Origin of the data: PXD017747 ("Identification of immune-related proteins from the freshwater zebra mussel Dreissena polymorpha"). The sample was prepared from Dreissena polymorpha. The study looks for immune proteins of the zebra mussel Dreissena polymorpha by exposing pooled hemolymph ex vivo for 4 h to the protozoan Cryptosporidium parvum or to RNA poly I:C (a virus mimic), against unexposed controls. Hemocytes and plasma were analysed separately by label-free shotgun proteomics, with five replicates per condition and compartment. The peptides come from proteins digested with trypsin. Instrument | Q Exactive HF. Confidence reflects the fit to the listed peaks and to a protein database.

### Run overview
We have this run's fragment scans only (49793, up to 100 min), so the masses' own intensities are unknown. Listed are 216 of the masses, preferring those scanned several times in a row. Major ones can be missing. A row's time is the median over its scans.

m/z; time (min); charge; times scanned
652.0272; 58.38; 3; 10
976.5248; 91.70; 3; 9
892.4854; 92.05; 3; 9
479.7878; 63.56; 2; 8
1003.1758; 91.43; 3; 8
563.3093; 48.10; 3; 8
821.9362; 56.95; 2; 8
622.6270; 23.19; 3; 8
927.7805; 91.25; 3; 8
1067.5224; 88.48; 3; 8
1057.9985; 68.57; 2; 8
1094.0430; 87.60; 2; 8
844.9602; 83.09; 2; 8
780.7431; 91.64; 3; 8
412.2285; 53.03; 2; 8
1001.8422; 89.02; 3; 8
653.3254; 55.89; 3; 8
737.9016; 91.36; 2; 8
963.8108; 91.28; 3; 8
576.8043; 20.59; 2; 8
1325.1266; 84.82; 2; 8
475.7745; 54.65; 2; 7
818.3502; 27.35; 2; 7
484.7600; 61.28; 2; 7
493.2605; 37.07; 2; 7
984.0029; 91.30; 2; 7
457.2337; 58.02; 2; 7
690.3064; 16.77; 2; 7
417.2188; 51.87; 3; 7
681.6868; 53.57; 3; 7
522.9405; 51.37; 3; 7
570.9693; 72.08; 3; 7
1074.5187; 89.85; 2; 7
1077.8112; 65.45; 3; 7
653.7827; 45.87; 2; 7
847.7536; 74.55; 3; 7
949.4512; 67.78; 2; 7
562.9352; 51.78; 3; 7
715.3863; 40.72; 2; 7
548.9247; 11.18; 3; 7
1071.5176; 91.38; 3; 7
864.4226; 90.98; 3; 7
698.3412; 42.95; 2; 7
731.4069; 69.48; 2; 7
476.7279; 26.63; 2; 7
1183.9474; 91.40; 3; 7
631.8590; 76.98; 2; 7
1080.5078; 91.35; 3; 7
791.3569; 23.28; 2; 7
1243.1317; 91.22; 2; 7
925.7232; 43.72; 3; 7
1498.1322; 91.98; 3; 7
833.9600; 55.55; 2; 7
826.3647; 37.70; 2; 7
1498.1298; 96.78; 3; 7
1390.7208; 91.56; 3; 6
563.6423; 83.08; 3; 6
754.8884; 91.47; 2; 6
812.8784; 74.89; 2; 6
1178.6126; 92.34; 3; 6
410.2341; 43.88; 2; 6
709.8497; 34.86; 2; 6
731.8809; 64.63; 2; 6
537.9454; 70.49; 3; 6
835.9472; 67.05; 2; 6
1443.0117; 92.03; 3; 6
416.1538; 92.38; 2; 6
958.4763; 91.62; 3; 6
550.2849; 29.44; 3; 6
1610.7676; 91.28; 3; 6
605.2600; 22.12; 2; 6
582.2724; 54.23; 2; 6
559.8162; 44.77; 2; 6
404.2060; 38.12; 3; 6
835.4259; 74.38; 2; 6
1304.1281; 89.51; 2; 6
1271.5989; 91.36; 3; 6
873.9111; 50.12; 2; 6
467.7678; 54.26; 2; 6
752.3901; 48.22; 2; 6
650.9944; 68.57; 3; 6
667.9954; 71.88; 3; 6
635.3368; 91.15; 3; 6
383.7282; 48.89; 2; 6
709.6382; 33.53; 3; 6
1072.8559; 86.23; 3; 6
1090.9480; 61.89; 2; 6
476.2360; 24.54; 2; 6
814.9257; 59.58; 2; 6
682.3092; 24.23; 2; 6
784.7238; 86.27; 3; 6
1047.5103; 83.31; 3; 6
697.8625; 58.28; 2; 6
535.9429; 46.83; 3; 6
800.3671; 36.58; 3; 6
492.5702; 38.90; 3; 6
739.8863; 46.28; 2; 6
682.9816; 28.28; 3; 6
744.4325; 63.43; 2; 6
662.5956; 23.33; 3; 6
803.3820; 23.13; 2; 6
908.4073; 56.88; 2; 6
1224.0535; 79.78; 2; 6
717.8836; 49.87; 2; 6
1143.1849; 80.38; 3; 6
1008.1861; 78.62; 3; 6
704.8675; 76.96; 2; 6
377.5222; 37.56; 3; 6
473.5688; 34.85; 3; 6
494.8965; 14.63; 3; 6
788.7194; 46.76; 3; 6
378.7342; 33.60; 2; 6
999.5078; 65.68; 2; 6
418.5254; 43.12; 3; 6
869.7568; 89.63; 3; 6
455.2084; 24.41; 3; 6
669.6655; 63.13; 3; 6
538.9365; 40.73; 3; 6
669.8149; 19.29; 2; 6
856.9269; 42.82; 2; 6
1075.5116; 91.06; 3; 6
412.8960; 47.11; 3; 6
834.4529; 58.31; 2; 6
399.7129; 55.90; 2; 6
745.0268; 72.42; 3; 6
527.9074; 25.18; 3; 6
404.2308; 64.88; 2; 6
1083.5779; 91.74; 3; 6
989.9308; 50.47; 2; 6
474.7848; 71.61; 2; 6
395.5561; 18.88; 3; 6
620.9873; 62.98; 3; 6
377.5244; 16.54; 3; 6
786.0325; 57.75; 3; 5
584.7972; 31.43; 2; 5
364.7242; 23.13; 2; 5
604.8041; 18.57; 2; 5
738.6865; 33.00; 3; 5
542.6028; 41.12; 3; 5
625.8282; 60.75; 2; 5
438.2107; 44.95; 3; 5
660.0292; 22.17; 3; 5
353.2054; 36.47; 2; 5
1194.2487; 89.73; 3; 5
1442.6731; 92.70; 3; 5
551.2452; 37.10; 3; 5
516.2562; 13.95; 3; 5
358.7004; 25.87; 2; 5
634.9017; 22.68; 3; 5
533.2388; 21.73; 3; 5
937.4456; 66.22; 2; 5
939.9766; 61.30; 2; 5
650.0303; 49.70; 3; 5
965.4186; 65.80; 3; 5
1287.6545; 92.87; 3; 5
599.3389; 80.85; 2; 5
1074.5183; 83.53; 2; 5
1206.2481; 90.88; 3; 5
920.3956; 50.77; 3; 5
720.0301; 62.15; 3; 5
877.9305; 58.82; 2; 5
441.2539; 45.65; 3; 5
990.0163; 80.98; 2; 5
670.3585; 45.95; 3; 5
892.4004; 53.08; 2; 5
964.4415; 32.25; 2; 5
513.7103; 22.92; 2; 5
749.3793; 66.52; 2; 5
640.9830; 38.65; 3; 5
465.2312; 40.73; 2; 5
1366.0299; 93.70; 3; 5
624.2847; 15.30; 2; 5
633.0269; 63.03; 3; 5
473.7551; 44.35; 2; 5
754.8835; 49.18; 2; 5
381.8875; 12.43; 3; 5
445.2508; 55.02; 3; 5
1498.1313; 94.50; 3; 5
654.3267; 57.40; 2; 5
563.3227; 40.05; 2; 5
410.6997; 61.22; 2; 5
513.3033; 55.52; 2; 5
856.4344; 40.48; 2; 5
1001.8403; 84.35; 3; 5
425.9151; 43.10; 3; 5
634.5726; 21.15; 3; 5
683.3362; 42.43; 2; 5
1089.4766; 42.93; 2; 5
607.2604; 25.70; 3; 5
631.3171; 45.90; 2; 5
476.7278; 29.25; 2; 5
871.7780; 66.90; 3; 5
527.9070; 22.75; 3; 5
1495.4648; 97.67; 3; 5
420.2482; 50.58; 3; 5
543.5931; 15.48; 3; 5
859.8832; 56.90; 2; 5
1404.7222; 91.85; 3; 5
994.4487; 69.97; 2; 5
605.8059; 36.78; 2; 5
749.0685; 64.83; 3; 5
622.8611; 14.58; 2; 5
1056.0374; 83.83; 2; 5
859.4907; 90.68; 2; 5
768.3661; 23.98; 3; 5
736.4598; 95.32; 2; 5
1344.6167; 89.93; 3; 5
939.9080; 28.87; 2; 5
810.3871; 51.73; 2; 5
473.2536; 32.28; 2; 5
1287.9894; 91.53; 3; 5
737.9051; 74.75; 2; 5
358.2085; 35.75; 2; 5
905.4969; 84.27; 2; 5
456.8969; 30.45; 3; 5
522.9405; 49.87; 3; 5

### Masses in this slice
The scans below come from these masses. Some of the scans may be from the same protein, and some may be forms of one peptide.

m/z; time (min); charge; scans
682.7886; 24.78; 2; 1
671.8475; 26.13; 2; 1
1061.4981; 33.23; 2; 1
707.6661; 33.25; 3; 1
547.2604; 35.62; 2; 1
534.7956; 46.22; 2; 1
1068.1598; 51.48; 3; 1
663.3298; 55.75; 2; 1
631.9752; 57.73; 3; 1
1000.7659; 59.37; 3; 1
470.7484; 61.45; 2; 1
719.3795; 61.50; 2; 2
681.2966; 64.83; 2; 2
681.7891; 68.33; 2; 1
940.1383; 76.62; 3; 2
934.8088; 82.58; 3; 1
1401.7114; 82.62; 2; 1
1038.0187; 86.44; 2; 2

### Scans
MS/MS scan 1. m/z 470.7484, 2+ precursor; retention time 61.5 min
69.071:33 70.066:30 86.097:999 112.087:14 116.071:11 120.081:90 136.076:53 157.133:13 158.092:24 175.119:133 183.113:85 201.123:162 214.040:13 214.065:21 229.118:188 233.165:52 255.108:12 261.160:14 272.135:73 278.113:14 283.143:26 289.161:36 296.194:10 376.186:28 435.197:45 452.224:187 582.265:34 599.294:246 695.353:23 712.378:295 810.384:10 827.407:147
Marked peaks:
- immonium L/I, 86.10
- y5, 712.38
- y4, 599.29
- b2, 229.12
- y3, 452.22
- a2, 201.12
- y6, 827.41
- y1, 175.12
- immonium F, 120.08
- y2-NH3, 272.14
- immonium Y, 136.08
- LF-CO internal, 233.17
- y3-NH3, 435.20
- y2, 289.16
- y4-NH3, 582.27
- DLF internal, 376.19
- y1-NH3, 158.09
- y5-NH3, 695.35
- YN internal, 278.11
- immonium R-NH3, 112.09
- LF internal, 261.16
- y6-NH3, 810.38
Top candidate: IDLFYNR
Chance of being right: 99%
Runners-up: none in contention

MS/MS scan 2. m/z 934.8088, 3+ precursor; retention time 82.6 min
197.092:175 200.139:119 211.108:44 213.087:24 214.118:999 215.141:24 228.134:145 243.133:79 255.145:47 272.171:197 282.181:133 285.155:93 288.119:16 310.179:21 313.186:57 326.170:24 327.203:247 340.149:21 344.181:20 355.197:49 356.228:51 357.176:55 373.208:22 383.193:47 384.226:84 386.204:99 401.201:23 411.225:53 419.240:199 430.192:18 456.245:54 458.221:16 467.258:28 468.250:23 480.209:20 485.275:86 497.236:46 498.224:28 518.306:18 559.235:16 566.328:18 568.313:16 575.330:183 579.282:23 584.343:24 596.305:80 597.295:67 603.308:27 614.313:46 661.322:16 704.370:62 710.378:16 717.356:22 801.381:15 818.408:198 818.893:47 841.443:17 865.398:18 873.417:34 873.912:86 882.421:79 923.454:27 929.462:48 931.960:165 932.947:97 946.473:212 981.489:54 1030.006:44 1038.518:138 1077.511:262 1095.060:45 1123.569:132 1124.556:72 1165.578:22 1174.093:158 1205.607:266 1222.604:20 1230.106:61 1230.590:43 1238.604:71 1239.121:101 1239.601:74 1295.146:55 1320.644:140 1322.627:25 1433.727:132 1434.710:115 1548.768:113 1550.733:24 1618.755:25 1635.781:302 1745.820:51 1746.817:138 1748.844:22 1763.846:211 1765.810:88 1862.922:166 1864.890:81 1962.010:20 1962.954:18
Marked peaks:
- b2, 214.12
- y14, 1635.78
- y10, 1205.61
- y9, 1077.51
- b3, 327.20
- y8, 946.47
- y15, 1763.85
- y3, 419.24
- y7, 818.41
- y2, 272.17
- y5, 575.33
- b2-NH3, 197.09
- y16, 1862.92
- y16^2, 931.96
- y21^2, 1174.09
- NL internal, 228.13
- y11, 1320.64
- y15-NH3, 1746.82
- y18^2, 1038.52
- y20^2, 1123.57
- y12, 1433.73
- NL-CO internal, 200.14
- y13, 1548.77
- TGIN internal, 386.20
- GIN internal, 285.16
- y15-NH3^2, 873.91
- GINV internal, 384.23
- b6-H2O, 596.31
- LE internal, 243.13
- y15^2, 882.42
- y22^2, 1238.60
- b6-NH3, 597.30
- y6, 704.37
- y22-NH3^2, 1230.11
- NVV internal, 313.19
- y23^2, 1295.15
- NLE internal, 357.18
- y17^2, 981.49
- b4, 456.25
- y15-H2O, 1745.82
- y8-NH3, 929.46
- y2-NH3, 255.15
- b6, 614.31
- y19^2, 1095.06
- y18-NH3^2, 1030.01
- y15-H2O^2, 873.42
- y16-NH3^2, 923.45
- y10^2, 603.31
- y14-NH3, 1618.76
- LE-CO internal, 215.14
- y7-NH3^2, 401.20
- y21-NH3^2, 1165.58
- y12^2, 717.36
- b3-NH3, 310.18
- y17, 1962.01
- y6-NH3^2, 344.18
- y4, 518.31
- VQSD internal, 430.19
- b8, 841.44
- NLET internal, 458.22
- b7-NH3, 710.38
- ETG internal, 288.12
- y7-NH3, 801.38
Top candidate: VNLETGINVVQSDLDKMQNEGVFPR
Chance of being right: 99%
Runners-up: none in contention

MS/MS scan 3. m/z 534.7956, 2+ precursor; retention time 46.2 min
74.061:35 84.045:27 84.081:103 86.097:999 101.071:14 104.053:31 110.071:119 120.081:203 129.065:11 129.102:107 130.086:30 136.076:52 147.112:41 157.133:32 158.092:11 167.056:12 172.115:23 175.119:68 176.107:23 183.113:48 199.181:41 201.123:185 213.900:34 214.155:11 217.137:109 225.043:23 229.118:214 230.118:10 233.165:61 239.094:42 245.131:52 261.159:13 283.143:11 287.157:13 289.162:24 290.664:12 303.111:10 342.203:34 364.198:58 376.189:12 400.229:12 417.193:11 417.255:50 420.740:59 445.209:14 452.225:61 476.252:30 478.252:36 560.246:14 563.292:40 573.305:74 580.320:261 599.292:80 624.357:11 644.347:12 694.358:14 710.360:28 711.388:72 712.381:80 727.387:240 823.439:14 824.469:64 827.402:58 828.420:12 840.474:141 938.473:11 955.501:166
Compared with scan 1, the neutral mass is about 128.09 Da heavier. Recurring here: that scan's b2. Shifted by that mass: scan 1's y2 to 417.26 (y3 here), y3 to 580.32 (y4 here), y4 to 727.39 (y5 here), y5 to 840.47 (y6 here), y6 to 955.50 (y7 here).
Marked peaks:
- immonium L/I, 86.10
- y4, 580.32
- y5, 727.39
- b2, 229.12
- immonium F, 120.08
- a2, 201.12
- y7, 955.50
- y6, 840.47
- y1-H2O, 129.10
- immonium K-NH3, 84.08
- LF-CO internal, 233.17
- y6^2, 420.74
- y5^2, 364.20
- immonium Y, 136.08
- y3, 417.26
- y1, 147.11
- y4-NH3, 563.29
- y7^2, 478.25
- b3, 342.20
- y1-NH3, 130.09
- y5-NH3, 710.36
- y6-NH3, 823.44
- LF internal, 261.16
- y4^2, 290.66
- y3-NH3, 400.23
- DLF internal, 376.19
- y7-NH3, 938.47
Top candidate: IDLFYNRK
Chance of being right: 90%
Runners-up: none in contention

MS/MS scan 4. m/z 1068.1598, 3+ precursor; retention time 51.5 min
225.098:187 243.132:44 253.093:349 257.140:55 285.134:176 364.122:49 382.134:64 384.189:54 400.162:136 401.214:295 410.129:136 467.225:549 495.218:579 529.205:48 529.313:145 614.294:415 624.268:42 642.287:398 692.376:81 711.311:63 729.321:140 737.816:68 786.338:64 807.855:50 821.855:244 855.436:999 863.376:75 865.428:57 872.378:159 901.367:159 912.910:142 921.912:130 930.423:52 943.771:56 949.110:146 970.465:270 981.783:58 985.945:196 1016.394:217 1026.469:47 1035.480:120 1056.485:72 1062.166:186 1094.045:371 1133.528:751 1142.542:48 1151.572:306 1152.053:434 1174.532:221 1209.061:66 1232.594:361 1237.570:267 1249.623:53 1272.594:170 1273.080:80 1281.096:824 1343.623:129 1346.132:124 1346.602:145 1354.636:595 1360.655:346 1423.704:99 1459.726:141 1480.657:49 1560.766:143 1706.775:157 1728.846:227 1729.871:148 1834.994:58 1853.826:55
Marked peaks:
- y6, 855.44
- y22^2, 1281.10
- y8, 1133.53
- y23^2, 1354.64
- b4, 495.22
- a4, 467.23
- a5, 614.29
- b5, 642.29
- y18^2, 1094.05
- y9, 1232.59
- DH internal, 253.09
- y10, 1360.66
- y19^2, 1151.57
- y3, 401.21
- y7, 970.47
- y21^2, 1237.57
- b15^2, 821.86
- y14, 1728.85
- b21^2, 1174.53
- b9, 1016.39
- b18^2, 985.95
- DH-CO internal, 225.10
- precursor-H2O^3, 1062.17
- HF internal, 285.13
- y22-NH3^2, 1272.59
- b8, 901.37
- b16^2, 872.38
- y24^3, 949.11
- y4, 529.31
- y12, 1560.77
- b17-H2O^2, 912.91
- y11, 1459.73
- b6, 729.32
- DHF internal, 400.16
- b17^2, 921.91
- y10-NH3, 1343.62
- y23-NH3^2, 1346.13
- b19^2, 1035.48
- y5, 692.38
- b16-H2O^2, 863.38
- b13^2, 737.82
- y20^2, 1209.06
- EDH internal, 382.13
- b7, 786.34
- b6-H2O, 711.31
- HF-CO internal, 257.14
- y3-NH3, 384.19
- y25^2, 1480.66
- EDH-H2O internal, 364.12
- y19-H2O^2, 1142.54
- EDHF internal, 529.21
- b19-H2O^2, 1026.47
- b2, 243.13
- b5-H2O, 624.27
Top candidate: LEDHFSGDDSSRQPATVQVYDYYKPER
Chance of being right: 99%
Runners-up: none in contention

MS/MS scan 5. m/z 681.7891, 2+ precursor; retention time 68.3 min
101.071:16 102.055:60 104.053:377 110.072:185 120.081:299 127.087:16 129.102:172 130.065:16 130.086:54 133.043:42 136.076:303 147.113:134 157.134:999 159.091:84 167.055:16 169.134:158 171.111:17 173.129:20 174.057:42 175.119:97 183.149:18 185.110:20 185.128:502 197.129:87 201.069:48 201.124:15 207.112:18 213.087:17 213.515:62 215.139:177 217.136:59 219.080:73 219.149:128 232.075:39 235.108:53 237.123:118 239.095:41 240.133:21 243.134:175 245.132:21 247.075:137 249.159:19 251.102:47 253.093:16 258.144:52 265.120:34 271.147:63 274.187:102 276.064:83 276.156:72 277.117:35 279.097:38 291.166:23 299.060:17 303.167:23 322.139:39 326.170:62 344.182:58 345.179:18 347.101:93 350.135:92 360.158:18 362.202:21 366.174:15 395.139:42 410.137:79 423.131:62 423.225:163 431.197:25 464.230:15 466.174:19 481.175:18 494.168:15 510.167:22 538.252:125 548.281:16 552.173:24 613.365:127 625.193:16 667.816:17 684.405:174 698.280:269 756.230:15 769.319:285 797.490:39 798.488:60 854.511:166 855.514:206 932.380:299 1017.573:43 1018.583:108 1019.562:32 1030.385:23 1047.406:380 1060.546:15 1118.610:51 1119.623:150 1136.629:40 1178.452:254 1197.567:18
Marked peaks:
- a2, 157.13
- b2, 185.13
- y8, 1047.41
- immonium M, 104.05
- immonium Y, 136.08
- immonium F, 120.08
- y7, 932.38
- y6, 769.32
- y5, 698.28
- y9, 1178.45
- y1-H2O, 129.10
- y3, 423.23
- MD internal, 247.08
- y1, 147.11
- y4, 538.25
- AC(+57.02)D internal, 347.10
- DYA internal, 350.14
- C(+57.02)D internal, 276.06
- MDY internal, 410.14
- MD-CO internal, 219.08
- y2, 276.16
- C(+57.02)DF internal, 423.13
- immonium E, 102.06
- LM-CO internal, 217.14
- y1-NH3, 130.09
- YA internal, 235.11
- y2-H2O, 258.14
- DY-CO internal, 251.10
- YAC(+57.02) internal, 395.14
- immonium C(cam), 133.04
- AC(+57.02) internal, 232.08
- DY internal, 279.10
- FE internal, 277.12
- b4, 431.20
- C(+57.02)DFE internal, 552.17
- y8-NH3, 1030.39
- DYAC(+57.02) internal, 510.17
- LM internal, 245.13
- MDYA internal, 481.18
- YA-CO internal, 207.11
- LMD internal, 360.16
- AC(+57.02)DF internal, 494.17
Top candidate: ALMDYAC(+57.02)DFEK
Chance of being right: 99%
Runners-up: none in contention

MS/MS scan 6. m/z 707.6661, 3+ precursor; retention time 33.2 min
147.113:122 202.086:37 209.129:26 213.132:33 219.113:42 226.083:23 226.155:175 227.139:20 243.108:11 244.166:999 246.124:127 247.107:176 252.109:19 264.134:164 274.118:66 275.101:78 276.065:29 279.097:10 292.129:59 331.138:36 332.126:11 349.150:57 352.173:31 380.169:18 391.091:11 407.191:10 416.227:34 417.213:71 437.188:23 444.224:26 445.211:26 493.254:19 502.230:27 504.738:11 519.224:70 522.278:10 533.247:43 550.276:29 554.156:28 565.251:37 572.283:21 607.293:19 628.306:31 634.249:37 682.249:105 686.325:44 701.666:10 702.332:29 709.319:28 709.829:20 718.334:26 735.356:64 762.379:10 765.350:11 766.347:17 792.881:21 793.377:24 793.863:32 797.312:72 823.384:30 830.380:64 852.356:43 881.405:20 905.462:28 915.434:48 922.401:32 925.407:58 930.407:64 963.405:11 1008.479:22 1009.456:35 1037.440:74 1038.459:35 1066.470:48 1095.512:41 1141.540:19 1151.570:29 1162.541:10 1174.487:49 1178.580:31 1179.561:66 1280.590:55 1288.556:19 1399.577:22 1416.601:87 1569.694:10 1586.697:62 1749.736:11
Marked peaks:
- y2, 244.17
- y2-H2O, 226.16
- a2, 264.13
- y1, 147.11
- b2-NH3, 275.10
- y6, 797.31
- y4, 519.22
- b2-H2O, 274.12
- b12-NH3, 1179.56
- b17-H2O^2, 930.41
- y15^2, 830.38
- b2, 292.13
- y7, 925.41
- b3, 349.15
- y11, 1280.59
- y17^2, 915.43
- b11-NH3, 1066.47
- b7-H2O, 686.33
- b11-H2O^2, 533.25
- y9, 1095.51
- y5, 634.25
- b3-H2O, 331.14
- b10-NH3, 1009.46
- b8-H2O, 823.38
- DC(+57.02) internal, 276.07
- YDC(+57.02)D internal, 554.16
- b5-NH3, 502.23
- b4-H2O, 444.22
- b4-NH3, 445.21
- b15-NH3^2, 793.38
- NHGQ internal, 437.19
- b6-H2O, 572.28
- b15-H2O^2, 792.88
- y2-NH3, 227.14
- NH internal, 252.11
- GANH internal, 380.17
- y13^2, 766.35
- DC(+57.02)D internal, 391.09
- b3-NH3, 332.13
- GAN internal, 243.11
- b10-H2O^2, 504.74
- precursor-H2O^3, 701.67
- KYD internal, 407.19
- YD internal, 279.10
Top candidate: QYGIGANHGQGIKYDC(+57.02)DPK
Chance of being right: 99%
Runners-up: none in contention

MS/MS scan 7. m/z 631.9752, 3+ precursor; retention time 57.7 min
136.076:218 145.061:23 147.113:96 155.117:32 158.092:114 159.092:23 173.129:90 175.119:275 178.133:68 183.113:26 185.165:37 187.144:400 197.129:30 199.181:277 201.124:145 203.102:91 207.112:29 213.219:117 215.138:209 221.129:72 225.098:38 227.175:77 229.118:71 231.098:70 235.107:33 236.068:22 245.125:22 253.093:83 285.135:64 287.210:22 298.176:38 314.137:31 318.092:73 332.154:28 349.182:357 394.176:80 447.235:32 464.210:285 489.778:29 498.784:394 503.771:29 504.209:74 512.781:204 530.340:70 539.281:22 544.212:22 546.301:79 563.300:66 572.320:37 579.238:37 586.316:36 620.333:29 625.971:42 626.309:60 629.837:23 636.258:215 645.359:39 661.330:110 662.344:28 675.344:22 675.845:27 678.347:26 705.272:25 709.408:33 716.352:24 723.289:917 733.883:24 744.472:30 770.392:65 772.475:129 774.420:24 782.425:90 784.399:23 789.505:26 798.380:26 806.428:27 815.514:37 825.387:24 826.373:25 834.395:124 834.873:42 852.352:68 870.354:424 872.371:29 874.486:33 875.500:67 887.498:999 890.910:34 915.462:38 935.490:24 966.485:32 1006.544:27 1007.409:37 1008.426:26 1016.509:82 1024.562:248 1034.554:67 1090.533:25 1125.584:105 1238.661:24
Marked peaks:
- b7, 887.50
- y7, 723.29
- y8, 870.35
- y3, 349.18
- y4, 464.21
- a2, 199.18
- y1, 175.12
- b8, 1024.56
- y6, 636.26
- b8^2, 512.78
- b6, 772.48
- y1-NH3, 158.09
- DH internal, 253.09
- FRLE internal, 546.30
- b2, 227.18
- y9^2, 504.21
- DDS internal, 318.09
- b4, 530.34
- y8-H2O, 852.35
- HF internal, 285.14
- precursor-H2O^3 M+1, 626.31
- precursor-H2O^3, 625.97
- DH-CO internal, 225.10
- y5, 579.24
- y9, 1007.41
- b9^2, 586.32
- y15^2, 890.91
- FS internal, 235.11
- a6, 744.47
- b8-H2O^2, 503.77
- FS-CO internal, 207.11
- y3-NH3, 332.15
- b8-H2O, 1006.54
- y7-H2O, 705.27
- SG internal, 145.06
- b10^2, 629.84
- y2-NH3, 245.13
Top candidate: LIFRLEDHFSGDDSSR
Chance of being right: 99%
Runners-up: none in contention

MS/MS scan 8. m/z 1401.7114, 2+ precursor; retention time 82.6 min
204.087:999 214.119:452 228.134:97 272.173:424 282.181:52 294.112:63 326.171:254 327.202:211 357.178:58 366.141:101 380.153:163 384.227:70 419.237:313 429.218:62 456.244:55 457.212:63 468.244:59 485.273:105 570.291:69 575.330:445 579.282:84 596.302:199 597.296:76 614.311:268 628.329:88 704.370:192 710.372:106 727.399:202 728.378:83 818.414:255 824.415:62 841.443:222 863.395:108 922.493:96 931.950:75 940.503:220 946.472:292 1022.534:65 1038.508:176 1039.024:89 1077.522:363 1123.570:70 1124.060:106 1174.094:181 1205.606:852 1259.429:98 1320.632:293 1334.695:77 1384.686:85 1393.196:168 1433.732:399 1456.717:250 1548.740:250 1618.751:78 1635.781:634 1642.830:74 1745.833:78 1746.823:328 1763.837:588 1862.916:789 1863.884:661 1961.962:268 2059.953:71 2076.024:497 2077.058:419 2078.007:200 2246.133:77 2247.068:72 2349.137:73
The same neutral mass as scan 2, at another charge and at about the same time. Shared peaks include scan 2's y13, y14, y15, y16, y16^2, y18^2, y20^2 and y21^2.
Marked peaks:
- y10, 1205.61
- y16, 1862.92
- y14, 1635.78
- y15, 1763.84
- y18, 2076.02
- b2, 214.12
- y5, 575.33
- y2, 272.17
- y12, 1433.73
- y9, 1077.52
- y15-NH3, 1746.82
- y3, 419.24
- y11, 1320.63
- y8, 946.47
- b6, 614.31
- y17, 1961.96
- y7, 818.41
- y13, 1548.74
- b8, 841.44
- b9, 940.50
- b3, 327.20
- b7, 727.40
- b6-H2O, 596.30
- y6, 704.37
- y21^2, 1174.09
- y18^2, 1038.51
- precursor-NH3^2, 1393.20
- b7-NH3, 710.37
- NL internal, 228.13
- b9-H2O, 922.49
- y15-H2O, 1745.83
- y14-NH3, 1618.75
- y20, 2246.13
- b6-NH3, 597.30
- y16^2, 931.95
- y20^2, 1123.57
- b10-NH3, 1022.53
- b8-NH3, 824.42
- NLE internal, 357.18
- b4, 456.24
Top candidate: VNLETGINVVQSDLDKMQNEGVFPR
Chance of being right: 99%
Runners-up: none in contention

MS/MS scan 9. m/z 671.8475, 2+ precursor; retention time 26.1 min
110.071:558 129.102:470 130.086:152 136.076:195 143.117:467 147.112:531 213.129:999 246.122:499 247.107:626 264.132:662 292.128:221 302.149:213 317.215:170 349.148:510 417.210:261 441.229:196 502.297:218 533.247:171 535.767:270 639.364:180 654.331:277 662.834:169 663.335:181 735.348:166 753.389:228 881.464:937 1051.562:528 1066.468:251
Relative to scan 6, this peptide measures about 778.30 Da lighter. Shared peaks include scan 6's b2, b3 and y1. Shifted by that mass, divided by the ion's charge: that scan's y9 to 317.22 (y3 here), y11 to 502.30 (y5 here), y15^2 to 441.23 (y9^2 here).
Marked peaks:
- y9, 881.46
- a2, 264.13
- immonium H, 110.07
- y1, 147.11
- y11, 1051.56
- b3, 349.15
- y1-H2O, 129.10
- b11-NH3, 1066.47
- y7, 753.39
- b2, 292.13
- y5, 502.30
- y9^2, 441.23
- immonium Y, 136.08
- precursor-NH3^2, 663.34
- y6, 639.36
- b11-H2O^2, 533.25
- y3, 317.22
- precursor-H2O^2, 662.83
- y1-NH3, 130.09
Top candidate: QYGIGANHGQGIK
Chance of being right: 99%
Runners-up: none in contention

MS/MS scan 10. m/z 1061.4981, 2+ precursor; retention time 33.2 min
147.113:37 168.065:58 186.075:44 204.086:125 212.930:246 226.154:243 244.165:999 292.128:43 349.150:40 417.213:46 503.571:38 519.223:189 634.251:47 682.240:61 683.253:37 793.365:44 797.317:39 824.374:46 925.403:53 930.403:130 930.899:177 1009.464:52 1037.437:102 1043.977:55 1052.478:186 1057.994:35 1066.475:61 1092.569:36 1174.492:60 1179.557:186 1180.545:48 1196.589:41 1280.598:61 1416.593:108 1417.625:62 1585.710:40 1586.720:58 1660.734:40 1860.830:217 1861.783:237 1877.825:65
Marked peaks:
- y2, 244.17
- y2-H2O, 226.15
- y4, 519.22
- precursor-NH3^2, 1052.48
- b12-NH3, 1179.56
- b17-NH3^2, 930.90
- b17-H2O^2, 930.40
- b17, 1877.83
- b11-NH3, 1066.48
- y11, 1280.60
- y7, 925.40
- b10-NH3, 1009.46
- y5, 634.25
- b8-NH3, 824.37
- b15-NH3^2, 793.37
- b2, 292.13
- b12, 1196.59
- b3, 349.15
- y6, 797.32
- y1, 147.11
Top candidate: QYGIGANHGQGIKYDC(+57.02)DPK isolated at M+1
Chance of being right: 95%
Runners-up: none in contention

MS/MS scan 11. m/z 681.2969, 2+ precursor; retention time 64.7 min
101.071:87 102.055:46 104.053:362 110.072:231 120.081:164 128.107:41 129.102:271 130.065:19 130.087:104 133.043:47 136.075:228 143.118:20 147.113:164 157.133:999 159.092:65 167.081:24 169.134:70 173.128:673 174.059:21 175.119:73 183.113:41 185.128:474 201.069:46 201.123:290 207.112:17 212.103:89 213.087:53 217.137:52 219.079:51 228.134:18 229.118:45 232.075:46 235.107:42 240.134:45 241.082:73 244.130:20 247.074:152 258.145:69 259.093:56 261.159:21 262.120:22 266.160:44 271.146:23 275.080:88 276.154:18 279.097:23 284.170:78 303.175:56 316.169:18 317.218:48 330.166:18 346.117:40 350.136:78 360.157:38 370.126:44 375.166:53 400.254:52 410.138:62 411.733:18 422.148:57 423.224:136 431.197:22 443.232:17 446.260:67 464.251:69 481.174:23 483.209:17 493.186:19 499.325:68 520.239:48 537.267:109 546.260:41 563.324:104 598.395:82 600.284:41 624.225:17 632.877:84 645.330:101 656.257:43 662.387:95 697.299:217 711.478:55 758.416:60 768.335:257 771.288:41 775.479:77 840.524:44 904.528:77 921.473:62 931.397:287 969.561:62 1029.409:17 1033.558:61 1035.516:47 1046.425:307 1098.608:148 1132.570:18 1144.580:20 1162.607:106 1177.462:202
Marked peaks:
- a2, 157.13
- b2, 185.13
- immonium M, 104.05
- y8, 1046.43
- y7, 931.40
- y1-H2O, 129.10
- y6, 768.34
- immonium Y, 136.08
- y5, 697.30
- y9, 1177.46
- immonium F, 120.08
- y1, 147.11
- MD internal, 247.07
- y3, 423.22
- y4, 537.27
- y1-NH3, 130.09
- C(+57.02)N internal, 275.08
- DYA internal, 350.14
- y2-H2O, 258.15
- MDY internal, 410.14
- C(+57.02)NF internal, 422.15
- MD-CO internal, 219.08
- y4-NH3, 520.24
- immonium C(cam), 133.04
- AC(+57.02) internal, 232.08
- immonium E, 102.06
- YA internal, 235.11
- AC(+57.02)N internal, 346.12
- LMD internal, 360.16
- DY internal, 279.10
- MDYA internal, 481.17
- NF internal, 262.12
- b4, 431.20
- AC(+57.02)NF internal, 493.19
- y2, 276.15
- b3, 316.17
- YA-CO internal, 207.11
Top candidate: ALMDYAC(+57.02)NFEK
Chance of being right: 99%
Runners-up: none in contention

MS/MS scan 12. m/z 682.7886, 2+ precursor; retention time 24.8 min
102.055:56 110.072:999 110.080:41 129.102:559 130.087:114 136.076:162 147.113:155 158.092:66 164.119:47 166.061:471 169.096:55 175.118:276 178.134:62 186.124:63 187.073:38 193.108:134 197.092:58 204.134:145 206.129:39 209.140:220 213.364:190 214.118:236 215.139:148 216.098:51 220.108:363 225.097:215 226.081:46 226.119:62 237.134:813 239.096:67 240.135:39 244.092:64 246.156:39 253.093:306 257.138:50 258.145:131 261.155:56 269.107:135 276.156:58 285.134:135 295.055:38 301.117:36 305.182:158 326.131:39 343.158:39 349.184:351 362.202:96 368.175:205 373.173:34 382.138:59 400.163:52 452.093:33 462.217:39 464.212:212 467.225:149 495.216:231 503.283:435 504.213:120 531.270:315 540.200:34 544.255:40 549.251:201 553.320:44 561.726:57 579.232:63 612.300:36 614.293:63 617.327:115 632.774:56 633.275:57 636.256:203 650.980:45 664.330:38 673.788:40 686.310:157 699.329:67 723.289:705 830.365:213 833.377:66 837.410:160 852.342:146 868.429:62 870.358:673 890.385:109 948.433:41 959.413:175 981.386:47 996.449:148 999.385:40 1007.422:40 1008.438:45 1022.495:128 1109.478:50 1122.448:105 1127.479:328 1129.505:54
Compared with scan 7, the neutral mass is about 529.34 Da lighter. The peaks in common include that scan's y3, y4, y5, y6, y7, y8, y9 and y9^2. Moved by the same mass: that scan's b8 to 495.22 (b4 here).
Marked peaks:
- immonium H, 110.07
- y7, 723.29
- y8, 870.36
- y3, 349.18
- y1, 175.12
- b4, 495.22
- y4, 464.21
- y6, 636.26
- a4, 467.23
- a2, 215.14
- y8-H2O, 852.34
- y9^2, 504.21
- y10, 1122.45
- y1-NH3, 158.09
- y5, 579.23
- EDH internal, 382.14
- y10^2, 561.73
- immonium E, 102.06
- DHF internal, 400.16
- y9, 1007.42
- precursor-H2O^2, 673.79
Top candidate: LEDHFSGDDSSR
Chance of being right: 99%
Runners-up: none in contention
Another precursor seems to contribute: VHMYFHSGEEK (2+), giving y1 147.11, b2 237.13, y2 276.16, b3 368.18, y4 462.22, y5 549.25, y6 686.31, y7 833.38, b8 959.41, y9 1127.48

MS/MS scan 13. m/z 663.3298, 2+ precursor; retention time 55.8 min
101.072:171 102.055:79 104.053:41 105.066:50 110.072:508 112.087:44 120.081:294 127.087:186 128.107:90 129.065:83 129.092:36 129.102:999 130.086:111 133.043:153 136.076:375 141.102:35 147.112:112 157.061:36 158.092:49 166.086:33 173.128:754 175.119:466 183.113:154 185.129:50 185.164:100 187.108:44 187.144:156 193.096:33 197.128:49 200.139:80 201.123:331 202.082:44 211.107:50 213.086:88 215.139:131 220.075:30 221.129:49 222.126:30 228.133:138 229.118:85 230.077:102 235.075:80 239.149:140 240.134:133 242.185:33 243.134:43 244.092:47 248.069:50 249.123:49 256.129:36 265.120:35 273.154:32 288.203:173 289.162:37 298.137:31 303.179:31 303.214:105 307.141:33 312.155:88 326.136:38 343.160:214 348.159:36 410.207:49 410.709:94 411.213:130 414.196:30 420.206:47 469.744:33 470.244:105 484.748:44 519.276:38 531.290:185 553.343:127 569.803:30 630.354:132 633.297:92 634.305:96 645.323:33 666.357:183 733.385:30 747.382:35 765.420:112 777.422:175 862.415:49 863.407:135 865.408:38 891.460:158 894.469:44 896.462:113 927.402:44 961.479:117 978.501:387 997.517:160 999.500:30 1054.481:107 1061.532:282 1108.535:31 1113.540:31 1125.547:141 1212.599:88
Marked peaks:
- a2, 173.13
- y1, 175.12
- y8, 978.50
- b2, 201.12
- immonium F, 120.08
- y9-CH4SO, 1061.53
- VNE internal, 343.16
- y4, 531.29
- y6, 777.42
- y2, 288.20
- y7, 891.46
- b2-H2O, 183.11
- y9, 1125.55
- y5, 630.35
- y8-NH3, 961.48
- immonium E, 102.06
- y1-NH3, 158.09
- immonium R-NH3, 112.09
- immonium M, 104.05
- b3, 348.16
Top candidate: TVM(+15.99)SNFVNELR
Chance of being right: 99%
Runners-up: none in contention

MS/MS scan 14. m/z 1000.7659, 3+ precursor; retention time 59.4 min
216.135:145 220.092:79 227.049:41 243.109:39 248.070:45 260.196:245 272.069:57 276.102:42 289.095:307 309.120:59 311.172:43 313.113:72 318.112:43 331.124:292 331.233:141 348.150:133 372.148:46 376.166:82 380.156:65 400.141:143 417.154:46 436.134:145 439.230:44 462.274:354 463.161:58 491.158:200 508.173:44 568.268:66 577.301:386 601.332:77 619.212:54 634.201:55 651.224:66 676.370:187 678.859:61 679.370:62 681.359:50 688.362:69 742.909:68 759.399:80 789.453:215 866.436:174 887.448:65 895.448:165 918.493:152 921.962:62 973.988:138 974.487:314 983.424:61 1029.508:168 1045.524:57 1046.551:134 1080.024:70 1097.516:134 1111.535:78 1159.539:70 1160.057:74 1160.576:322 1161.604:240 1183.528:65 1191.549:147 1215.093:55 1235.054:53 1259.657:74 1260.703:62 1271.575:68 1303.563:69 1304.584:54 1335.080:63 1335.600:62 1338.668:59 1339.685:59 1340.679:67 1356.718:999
Marked peaks:
- y12, 1356.72
- y5, 577.30
- y4, 462.27
- y17^2 M+1, 974.49
- QC(+57.02) internal, 289.10
- b3, 331.12
- y2, 260.20
- y7, 789.45
- b4, 491.16
- y6, 676.37
- y15^2, 866.44
- y18-NH3^2, 1029.51
- y8, 918.49
- y20^2, 1191.55
- SK internal, 216.14
- QC(+57.02)M(+15.99) internal, 436.13
- y3, 331.23
- y17^2, 973.99
- y9, 1046.55
- C(+57.02)SK internal, 376.17
- y19^2, 1111.54
- y11, 1259.66
- b3-H2O, 313.11
- y13^2, 742.91
- y12-NH3 M+1, 1340.68
- PVNQE internal, 568.27
- y16-NH3^2, 921.96
- y22^2, 1335.60
- y12^2, 678.86
- y12-NH3, 1339.69
- a4, 463.16
- b5, 619.21
- PVNQEL internal, 681.36
- QC(+57.02)Q internal, 417.15
- NQE internal, 372.15
- C(+57.02)S internal, 248.07
- PVNQ internal, 439.23
- PVN internal, 311.17
- DMA internal, 318.11
- M(+15.99)Q internal, 276.10
- NQ internal, 243.11
Top candidate: SDQC(+57.02)QC(+57.02)M(+15.99)QSQC(+57.02)SKPVNQELVDMALK
Chance of being right: 90%
Runners-up: none in contention

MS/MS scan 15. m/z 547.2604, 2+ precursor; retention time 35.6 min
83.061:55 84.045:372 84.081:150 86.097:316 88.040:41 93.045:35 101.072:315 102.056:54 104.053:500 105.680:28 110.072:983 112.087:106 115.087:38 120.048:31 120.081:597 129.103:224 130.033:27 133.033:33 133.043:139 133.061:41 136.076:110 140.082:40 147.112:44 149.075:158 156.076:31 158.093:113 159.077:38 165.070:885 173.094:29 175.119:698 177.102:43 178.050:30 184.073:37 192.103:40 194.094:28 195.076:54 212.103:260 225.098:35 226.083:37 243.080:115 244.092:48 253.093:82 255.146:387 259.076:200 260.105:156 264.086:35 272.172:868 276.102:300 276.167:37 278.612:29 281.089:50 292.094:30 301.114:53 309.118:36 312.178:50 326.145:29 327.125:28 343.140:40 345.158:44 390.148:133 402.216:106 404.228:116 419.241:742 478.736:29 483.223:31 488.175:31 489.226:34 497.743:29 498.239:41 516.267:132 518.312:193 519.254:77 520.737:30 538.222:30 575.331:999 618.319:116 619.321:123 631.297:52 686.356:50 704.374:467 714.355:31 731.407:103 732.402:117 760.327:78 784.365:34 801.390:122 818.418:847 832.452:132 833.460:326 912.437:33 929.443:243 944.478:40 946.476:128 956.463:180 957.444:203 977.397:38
Compared with scan 2, this peptide measures about 1708.90 Da lighter. The peaks in common include that scan's y2, y3, y4, y5, y6, y7 and y8.
Marked peaks:
- y5, 575.33
- y2, 272.17
- y7, 818.42
- y3, 419.24
- y1, 175.12
- immonium F, 120.08
- immonium M, 104.05
- y6, 704.37
- y2-NH3, 255.15
- immonium E-H2O, 84.05
- immonium Q, 101.07
- b2, 276.10
- b2-CH4SO, 212.10
- y8-NH3, 929.44
- b2-NH3, 259.08
- y4, 518.31
- b3, 390.15
- y8, 946.48
- y7-NH3, 801.39
- y1-NH3, 158.09
- y3-NH3, 402.22
- immonium R-NH3, 112.09
- immonium E, 102.06
- NEG internal, 301.11
- NE internal, 244.09
- NE-H2O internal, 226.08
- a1, 120.05
- b3-CH4SO, 326.15
Top candidate: M(+15.99)QNEGVFPR
Chance of being right: 99%
Runners-up: none in contention
Another precursor seems to contribute: MQTLVDQTR (2+), giving b2 260.11, y2 276.17, y3 404.23, y4 519.25, y5 618.32, y6 731.41, y7 832.45

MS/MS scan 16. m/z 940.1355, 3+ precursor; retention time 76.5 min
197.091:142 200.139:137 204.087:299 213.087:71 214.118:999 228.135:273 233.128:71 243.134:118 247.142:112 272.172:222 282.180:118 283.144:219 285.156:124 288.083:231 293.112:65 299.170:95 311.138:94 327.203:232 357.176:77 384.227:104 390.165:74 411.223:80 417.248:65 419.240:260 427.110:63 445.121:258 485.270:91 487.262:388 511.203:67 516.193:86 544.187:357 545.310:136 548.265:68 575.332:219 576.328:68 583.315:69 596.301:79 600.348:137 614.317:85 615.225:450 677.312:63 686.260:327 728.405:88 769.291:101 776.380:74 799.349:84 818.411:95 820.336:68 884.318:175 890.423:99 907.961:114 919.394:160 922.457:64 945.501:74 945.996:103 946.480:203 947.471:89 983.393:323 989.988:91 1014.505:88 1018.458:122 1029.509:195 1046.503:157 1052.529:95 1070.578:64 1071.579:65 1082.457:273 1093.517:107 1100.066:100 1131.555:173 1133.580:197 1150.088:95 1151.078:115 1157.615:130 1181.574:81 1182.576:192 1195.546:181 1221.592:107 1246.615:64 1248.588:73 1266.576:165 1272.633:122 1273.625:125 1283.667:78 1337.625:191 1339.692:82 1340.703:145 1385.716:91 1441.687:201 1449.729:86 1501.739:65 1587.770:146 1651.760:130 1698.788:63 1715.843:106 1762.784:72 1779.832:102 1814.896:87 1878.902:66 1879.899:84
Against scan 8, this peptide measures about 15.98 Da heavier. Recurring here: scan 8's b2, b3, b6, y2, y3, y5, y7 and y8. Shifted by that mass: that scan's y9 to 1093.52, y10 to 1221.59, y12 to 1449.73, y14 to 1651.76, y15 to 1779.83.
Marked peaks:
- b2, 214.12
- y3, 419.24
- b3, 327.20
- y2, 272.17
- y5, 575.33
- y8, 946.48
- y9-CH4SO, 1029.51
- y20^2, 1131.56
- y18^2, 1046.50
- y14-CH4SO, 1587.77
- b2-NH3, 197.09
- y14, 1651.76
- GIN internal, 285.16
- y11-CH4SO, 1272.63
- y9, 1093.52
- y10, 1221.59
- y15-CH4SO, 1715.84
- GINV internal, 384.23
- y15, 1779.83
- y15^2, 890.42
- y7, 818.41
- y12-CH4SO, 1385.72
- y18-CH4SO^2, 1014.51
- y16-CH4SO, 1814.90
- y12, 1449.73
- b6, 614.32
- y16 M+1, 1879.90
- b6-H2O, 596.30
- NLE internal, 357.18
- y15-NH3, 1762.78
- y16, 1878.90
- y22^2, 1246.62
Top candidate: VNLETGINVVQSDLDKM(+15.99)QNEGVFPR
Chance of being right: 99%
Runners-up: none in contention

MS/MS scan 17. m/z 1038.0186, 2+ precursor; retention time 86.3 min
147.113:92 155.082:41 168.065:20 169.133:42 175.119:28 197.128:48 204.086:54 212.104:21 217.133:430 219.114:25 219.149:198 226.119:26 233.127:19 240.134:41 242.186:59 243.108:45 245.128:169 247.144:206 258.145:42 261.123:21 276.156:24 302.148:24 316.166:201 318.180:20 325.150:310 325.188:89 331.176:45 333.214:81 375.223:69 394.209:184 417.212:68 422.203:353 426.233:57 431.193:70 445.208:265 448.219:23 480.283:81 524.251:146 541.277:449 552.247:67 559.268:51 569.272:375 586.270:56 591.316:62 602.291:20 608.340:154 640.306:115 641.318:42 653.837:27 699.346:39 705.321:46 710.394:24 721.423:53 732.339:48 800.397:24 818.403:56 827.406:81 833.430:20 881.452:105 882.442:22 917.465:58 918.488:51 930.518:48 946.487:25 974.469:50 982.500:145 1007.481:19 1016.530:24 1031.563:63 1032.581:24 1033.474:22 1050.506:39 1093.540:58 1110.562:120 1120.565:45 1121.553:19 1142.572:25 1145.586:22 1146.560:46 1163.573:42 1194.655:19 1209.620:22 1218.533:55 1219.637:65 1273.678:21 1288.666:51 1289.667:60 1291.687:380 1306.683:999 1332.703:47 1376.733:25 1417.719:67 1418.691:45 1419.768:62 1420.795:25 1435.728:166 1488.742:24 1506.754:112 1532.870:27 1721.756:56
Marked peaks:
- y11, 1306.68
- a5, 541.28
- PF-CO internal, 217.13
- b5, 569.27
- b4, 422.20
- b3, 325.15
- PFAE internal, 445.21
- PFA internal, 316.17
- a4, 394.21
- PF internal, 245.13
- y12, 1435.73
- y5, 608.34
- y8, 982.50
- y9, 1110.56
- b6, 640.31
- y13, 1506.75
- y7, 881.45
- y1, 147.11
- PVQ internal, 325.19
- y4, 480.28
- y3, 333.21
- y12-H2O, 1417.72
- b5-NH3, 552.25
- y5-NH3, 591.32
- y11-NH3, 1289.67
- b10, 1093.54
- PVQT internal, 426.23
- y14-H2O^2, 818.40
- y6, 721.42
- y11-H2O, 1288.67
- PV internal, 197.13
- y12-NH3, 1418.69
- PV-CO internal, 169.13
- PVQTC(+57.02)I internal, 699.35
- y11^2, 653.84
- FA internal, 219.11
- y13-H2O, 1488.74
- y10, 1209.62
- NP internal, 212.10
Top candidate: (-17.03)-QVNPFAEPVQTC(+57.02)IQFSVK
Chance of being right: 99%
Runners-up: none in contention

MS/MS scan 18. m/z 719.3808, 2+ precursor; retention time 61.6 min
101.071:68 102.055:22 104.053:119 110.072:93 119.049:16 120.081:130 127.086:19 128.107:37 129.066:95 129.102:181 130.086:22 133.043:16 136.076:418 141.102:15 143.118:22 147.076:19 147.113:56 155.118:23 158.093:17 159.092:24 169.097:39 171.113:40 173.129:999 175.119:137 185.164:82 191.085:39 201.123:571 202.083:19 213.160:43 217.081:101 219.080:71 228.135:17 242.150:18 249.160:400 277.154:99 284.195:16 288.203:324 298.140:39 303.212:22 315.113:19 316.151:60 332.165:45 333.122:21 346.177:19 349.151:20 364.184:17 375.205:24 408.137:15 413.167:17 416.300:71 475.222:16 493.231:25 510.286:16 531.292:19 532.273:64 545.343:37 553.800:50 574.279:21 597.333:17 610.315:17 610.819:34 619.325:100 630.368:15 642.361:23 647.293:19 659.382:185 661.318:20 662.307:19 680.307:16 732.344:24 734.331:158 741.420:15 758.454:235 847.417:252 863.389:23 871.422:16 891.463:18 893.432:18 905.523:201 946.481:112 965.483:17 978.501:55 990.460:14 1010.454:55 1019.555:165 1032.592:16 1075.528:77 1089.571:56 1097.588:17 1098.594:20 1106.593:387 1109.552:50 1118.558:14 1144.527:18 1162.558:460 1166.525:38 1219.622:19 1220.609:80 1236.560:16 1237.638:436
Marked peaks:
- a2, 173.13
- b2, 201.12
- y10, 1237.64
- y9, 1106.59
- y6, 758.45
- y7, 905.52
- y5, 659.38
- y1-H2O, 129.10
- y8, 1019.56
- immonium F, 120.08
- immonium M, 104.05
- y10^2, 619.33
- y10-NH3, 1220.61
- y3, 416.30
- MS internal, 219.08
- y1, 147.11
- y9-NH3, 1089.57
- y9^2, 553.80
- b3, 332.17
- MS-CO internal, 191.09
- y4, 545.34
- y10-NH3^2, 610.82
- y5-NH3, 642.36
- immonium E, 102.06
- y1-NH3, 130.09
- y2, 303.21
- MSN internal, 333.12
- SNF internal, 349.15
- b6-H2O, 662.31
- y10-H2O, 1219.62
- MSN-H2O internal, 315.11
- SN internal, 202.08
- b8, 893.43
- y10-H2O^2, 610.32
- b6, 680.31
- y8^2, 510.29
- y6-NH3, 741.42
Top candidate: TVMSNFVNELRK
Chance of being right: 99%
Runners-up: none in contention

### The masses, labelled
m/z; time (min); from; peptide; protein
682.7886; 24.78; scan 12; LEDHFSGDDSSR; NTR domain-containing protein (A0A9D4DN93)
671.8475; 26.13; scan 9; QYGIGANHGQGIK; NTR domain-containing protein (A0A9D4DN93)
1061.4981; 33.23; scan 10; QYGIGANHGQGIKYDC(+57.02)DPK isolated at M+1; NTR domain-containing protein (A0A9D4DN93)
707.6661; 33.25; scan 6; QYGIGANHGQGIKYDC(+57.02)DPK; NTR domain-containing protein (A0A9D4DN93)
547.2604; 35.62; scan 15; M(+15.99)QNEGVFPR; NTR domain-containing protein (A0A9D4DN93)
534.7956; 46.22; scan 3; IDLFYNRK; NTR domain-containing protein (A0A9D4DN93)
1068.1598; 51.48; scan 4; LEDHFSGDDSSRQPATVQVYDYYKPER; NTR domain-containing protein (A0A9D4DN93)
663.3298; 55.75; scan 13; TVM(+15.99)SNFVNELR; NTR domain-containing protein (A0A9D4DN93)
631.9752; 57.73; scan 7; LIFRLEDHFSGDDSSR; NTR domain-containing protein (A0A9D4DN93)
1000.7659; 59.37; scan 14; SDQC(+57.02)QC(+57.02)M(+15.99)QSQC(+57.02)SKPVNQELVDMALK; NTR domain-containing protein (A0A9D4DN93)
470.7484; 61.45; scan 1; IDLFYNR; NTR domain-containing protein (A0A9D4DN93)
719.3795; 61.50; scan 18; TVMSNFVNELRK; NTR domain-containing protein (A0A9D4DN93)
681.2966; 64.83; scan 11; ALMDYAC(+57.02)NFEK; NTR domain-containing protein (A0A9D4DN93)
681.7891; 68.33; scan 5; ALMDYAC(+57.02)DFEK; NTR domain-containing protein (A0A9D4DN93) (or a close relative)
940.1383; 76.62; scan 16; VNLETGINVVQSDLDKM(+15.99)QNEGVFPR; NTR domain-containing protein (A0A9D4DN93)
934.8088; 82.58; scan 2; VNLETGINVVQSDLDKMQNEGVFPR; NTR domain-containing protein (A0A9D4DN93)
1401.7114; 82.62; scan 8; VNLETGINVVQSDLDKMQNEGVFPR; NTR domain-containing protein (A0A9D4DN93)
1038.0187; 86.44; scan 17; (-17.03)-QVNPFAEPVQTC(+57.02)IQFSVK; NTR domain-containing protein (A0A9D4DN93)

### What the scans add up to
- Scans 1, 2, 3, 4, 5, 6, 7, 8, 9, 10, 11, 12, 13, 14, 15, 16, 17 and 18: 15 peptides of NTR domain-containing protein (DPMN_187031, A0A9D4DN93). These scans cover residues 1160-1167, 1226-1243, 1258-1282, 1307-1337, 1342-1385, 1404-1414 and 1517-1528 of its 1534 residues. 1 of the peptides could also come from a close relative.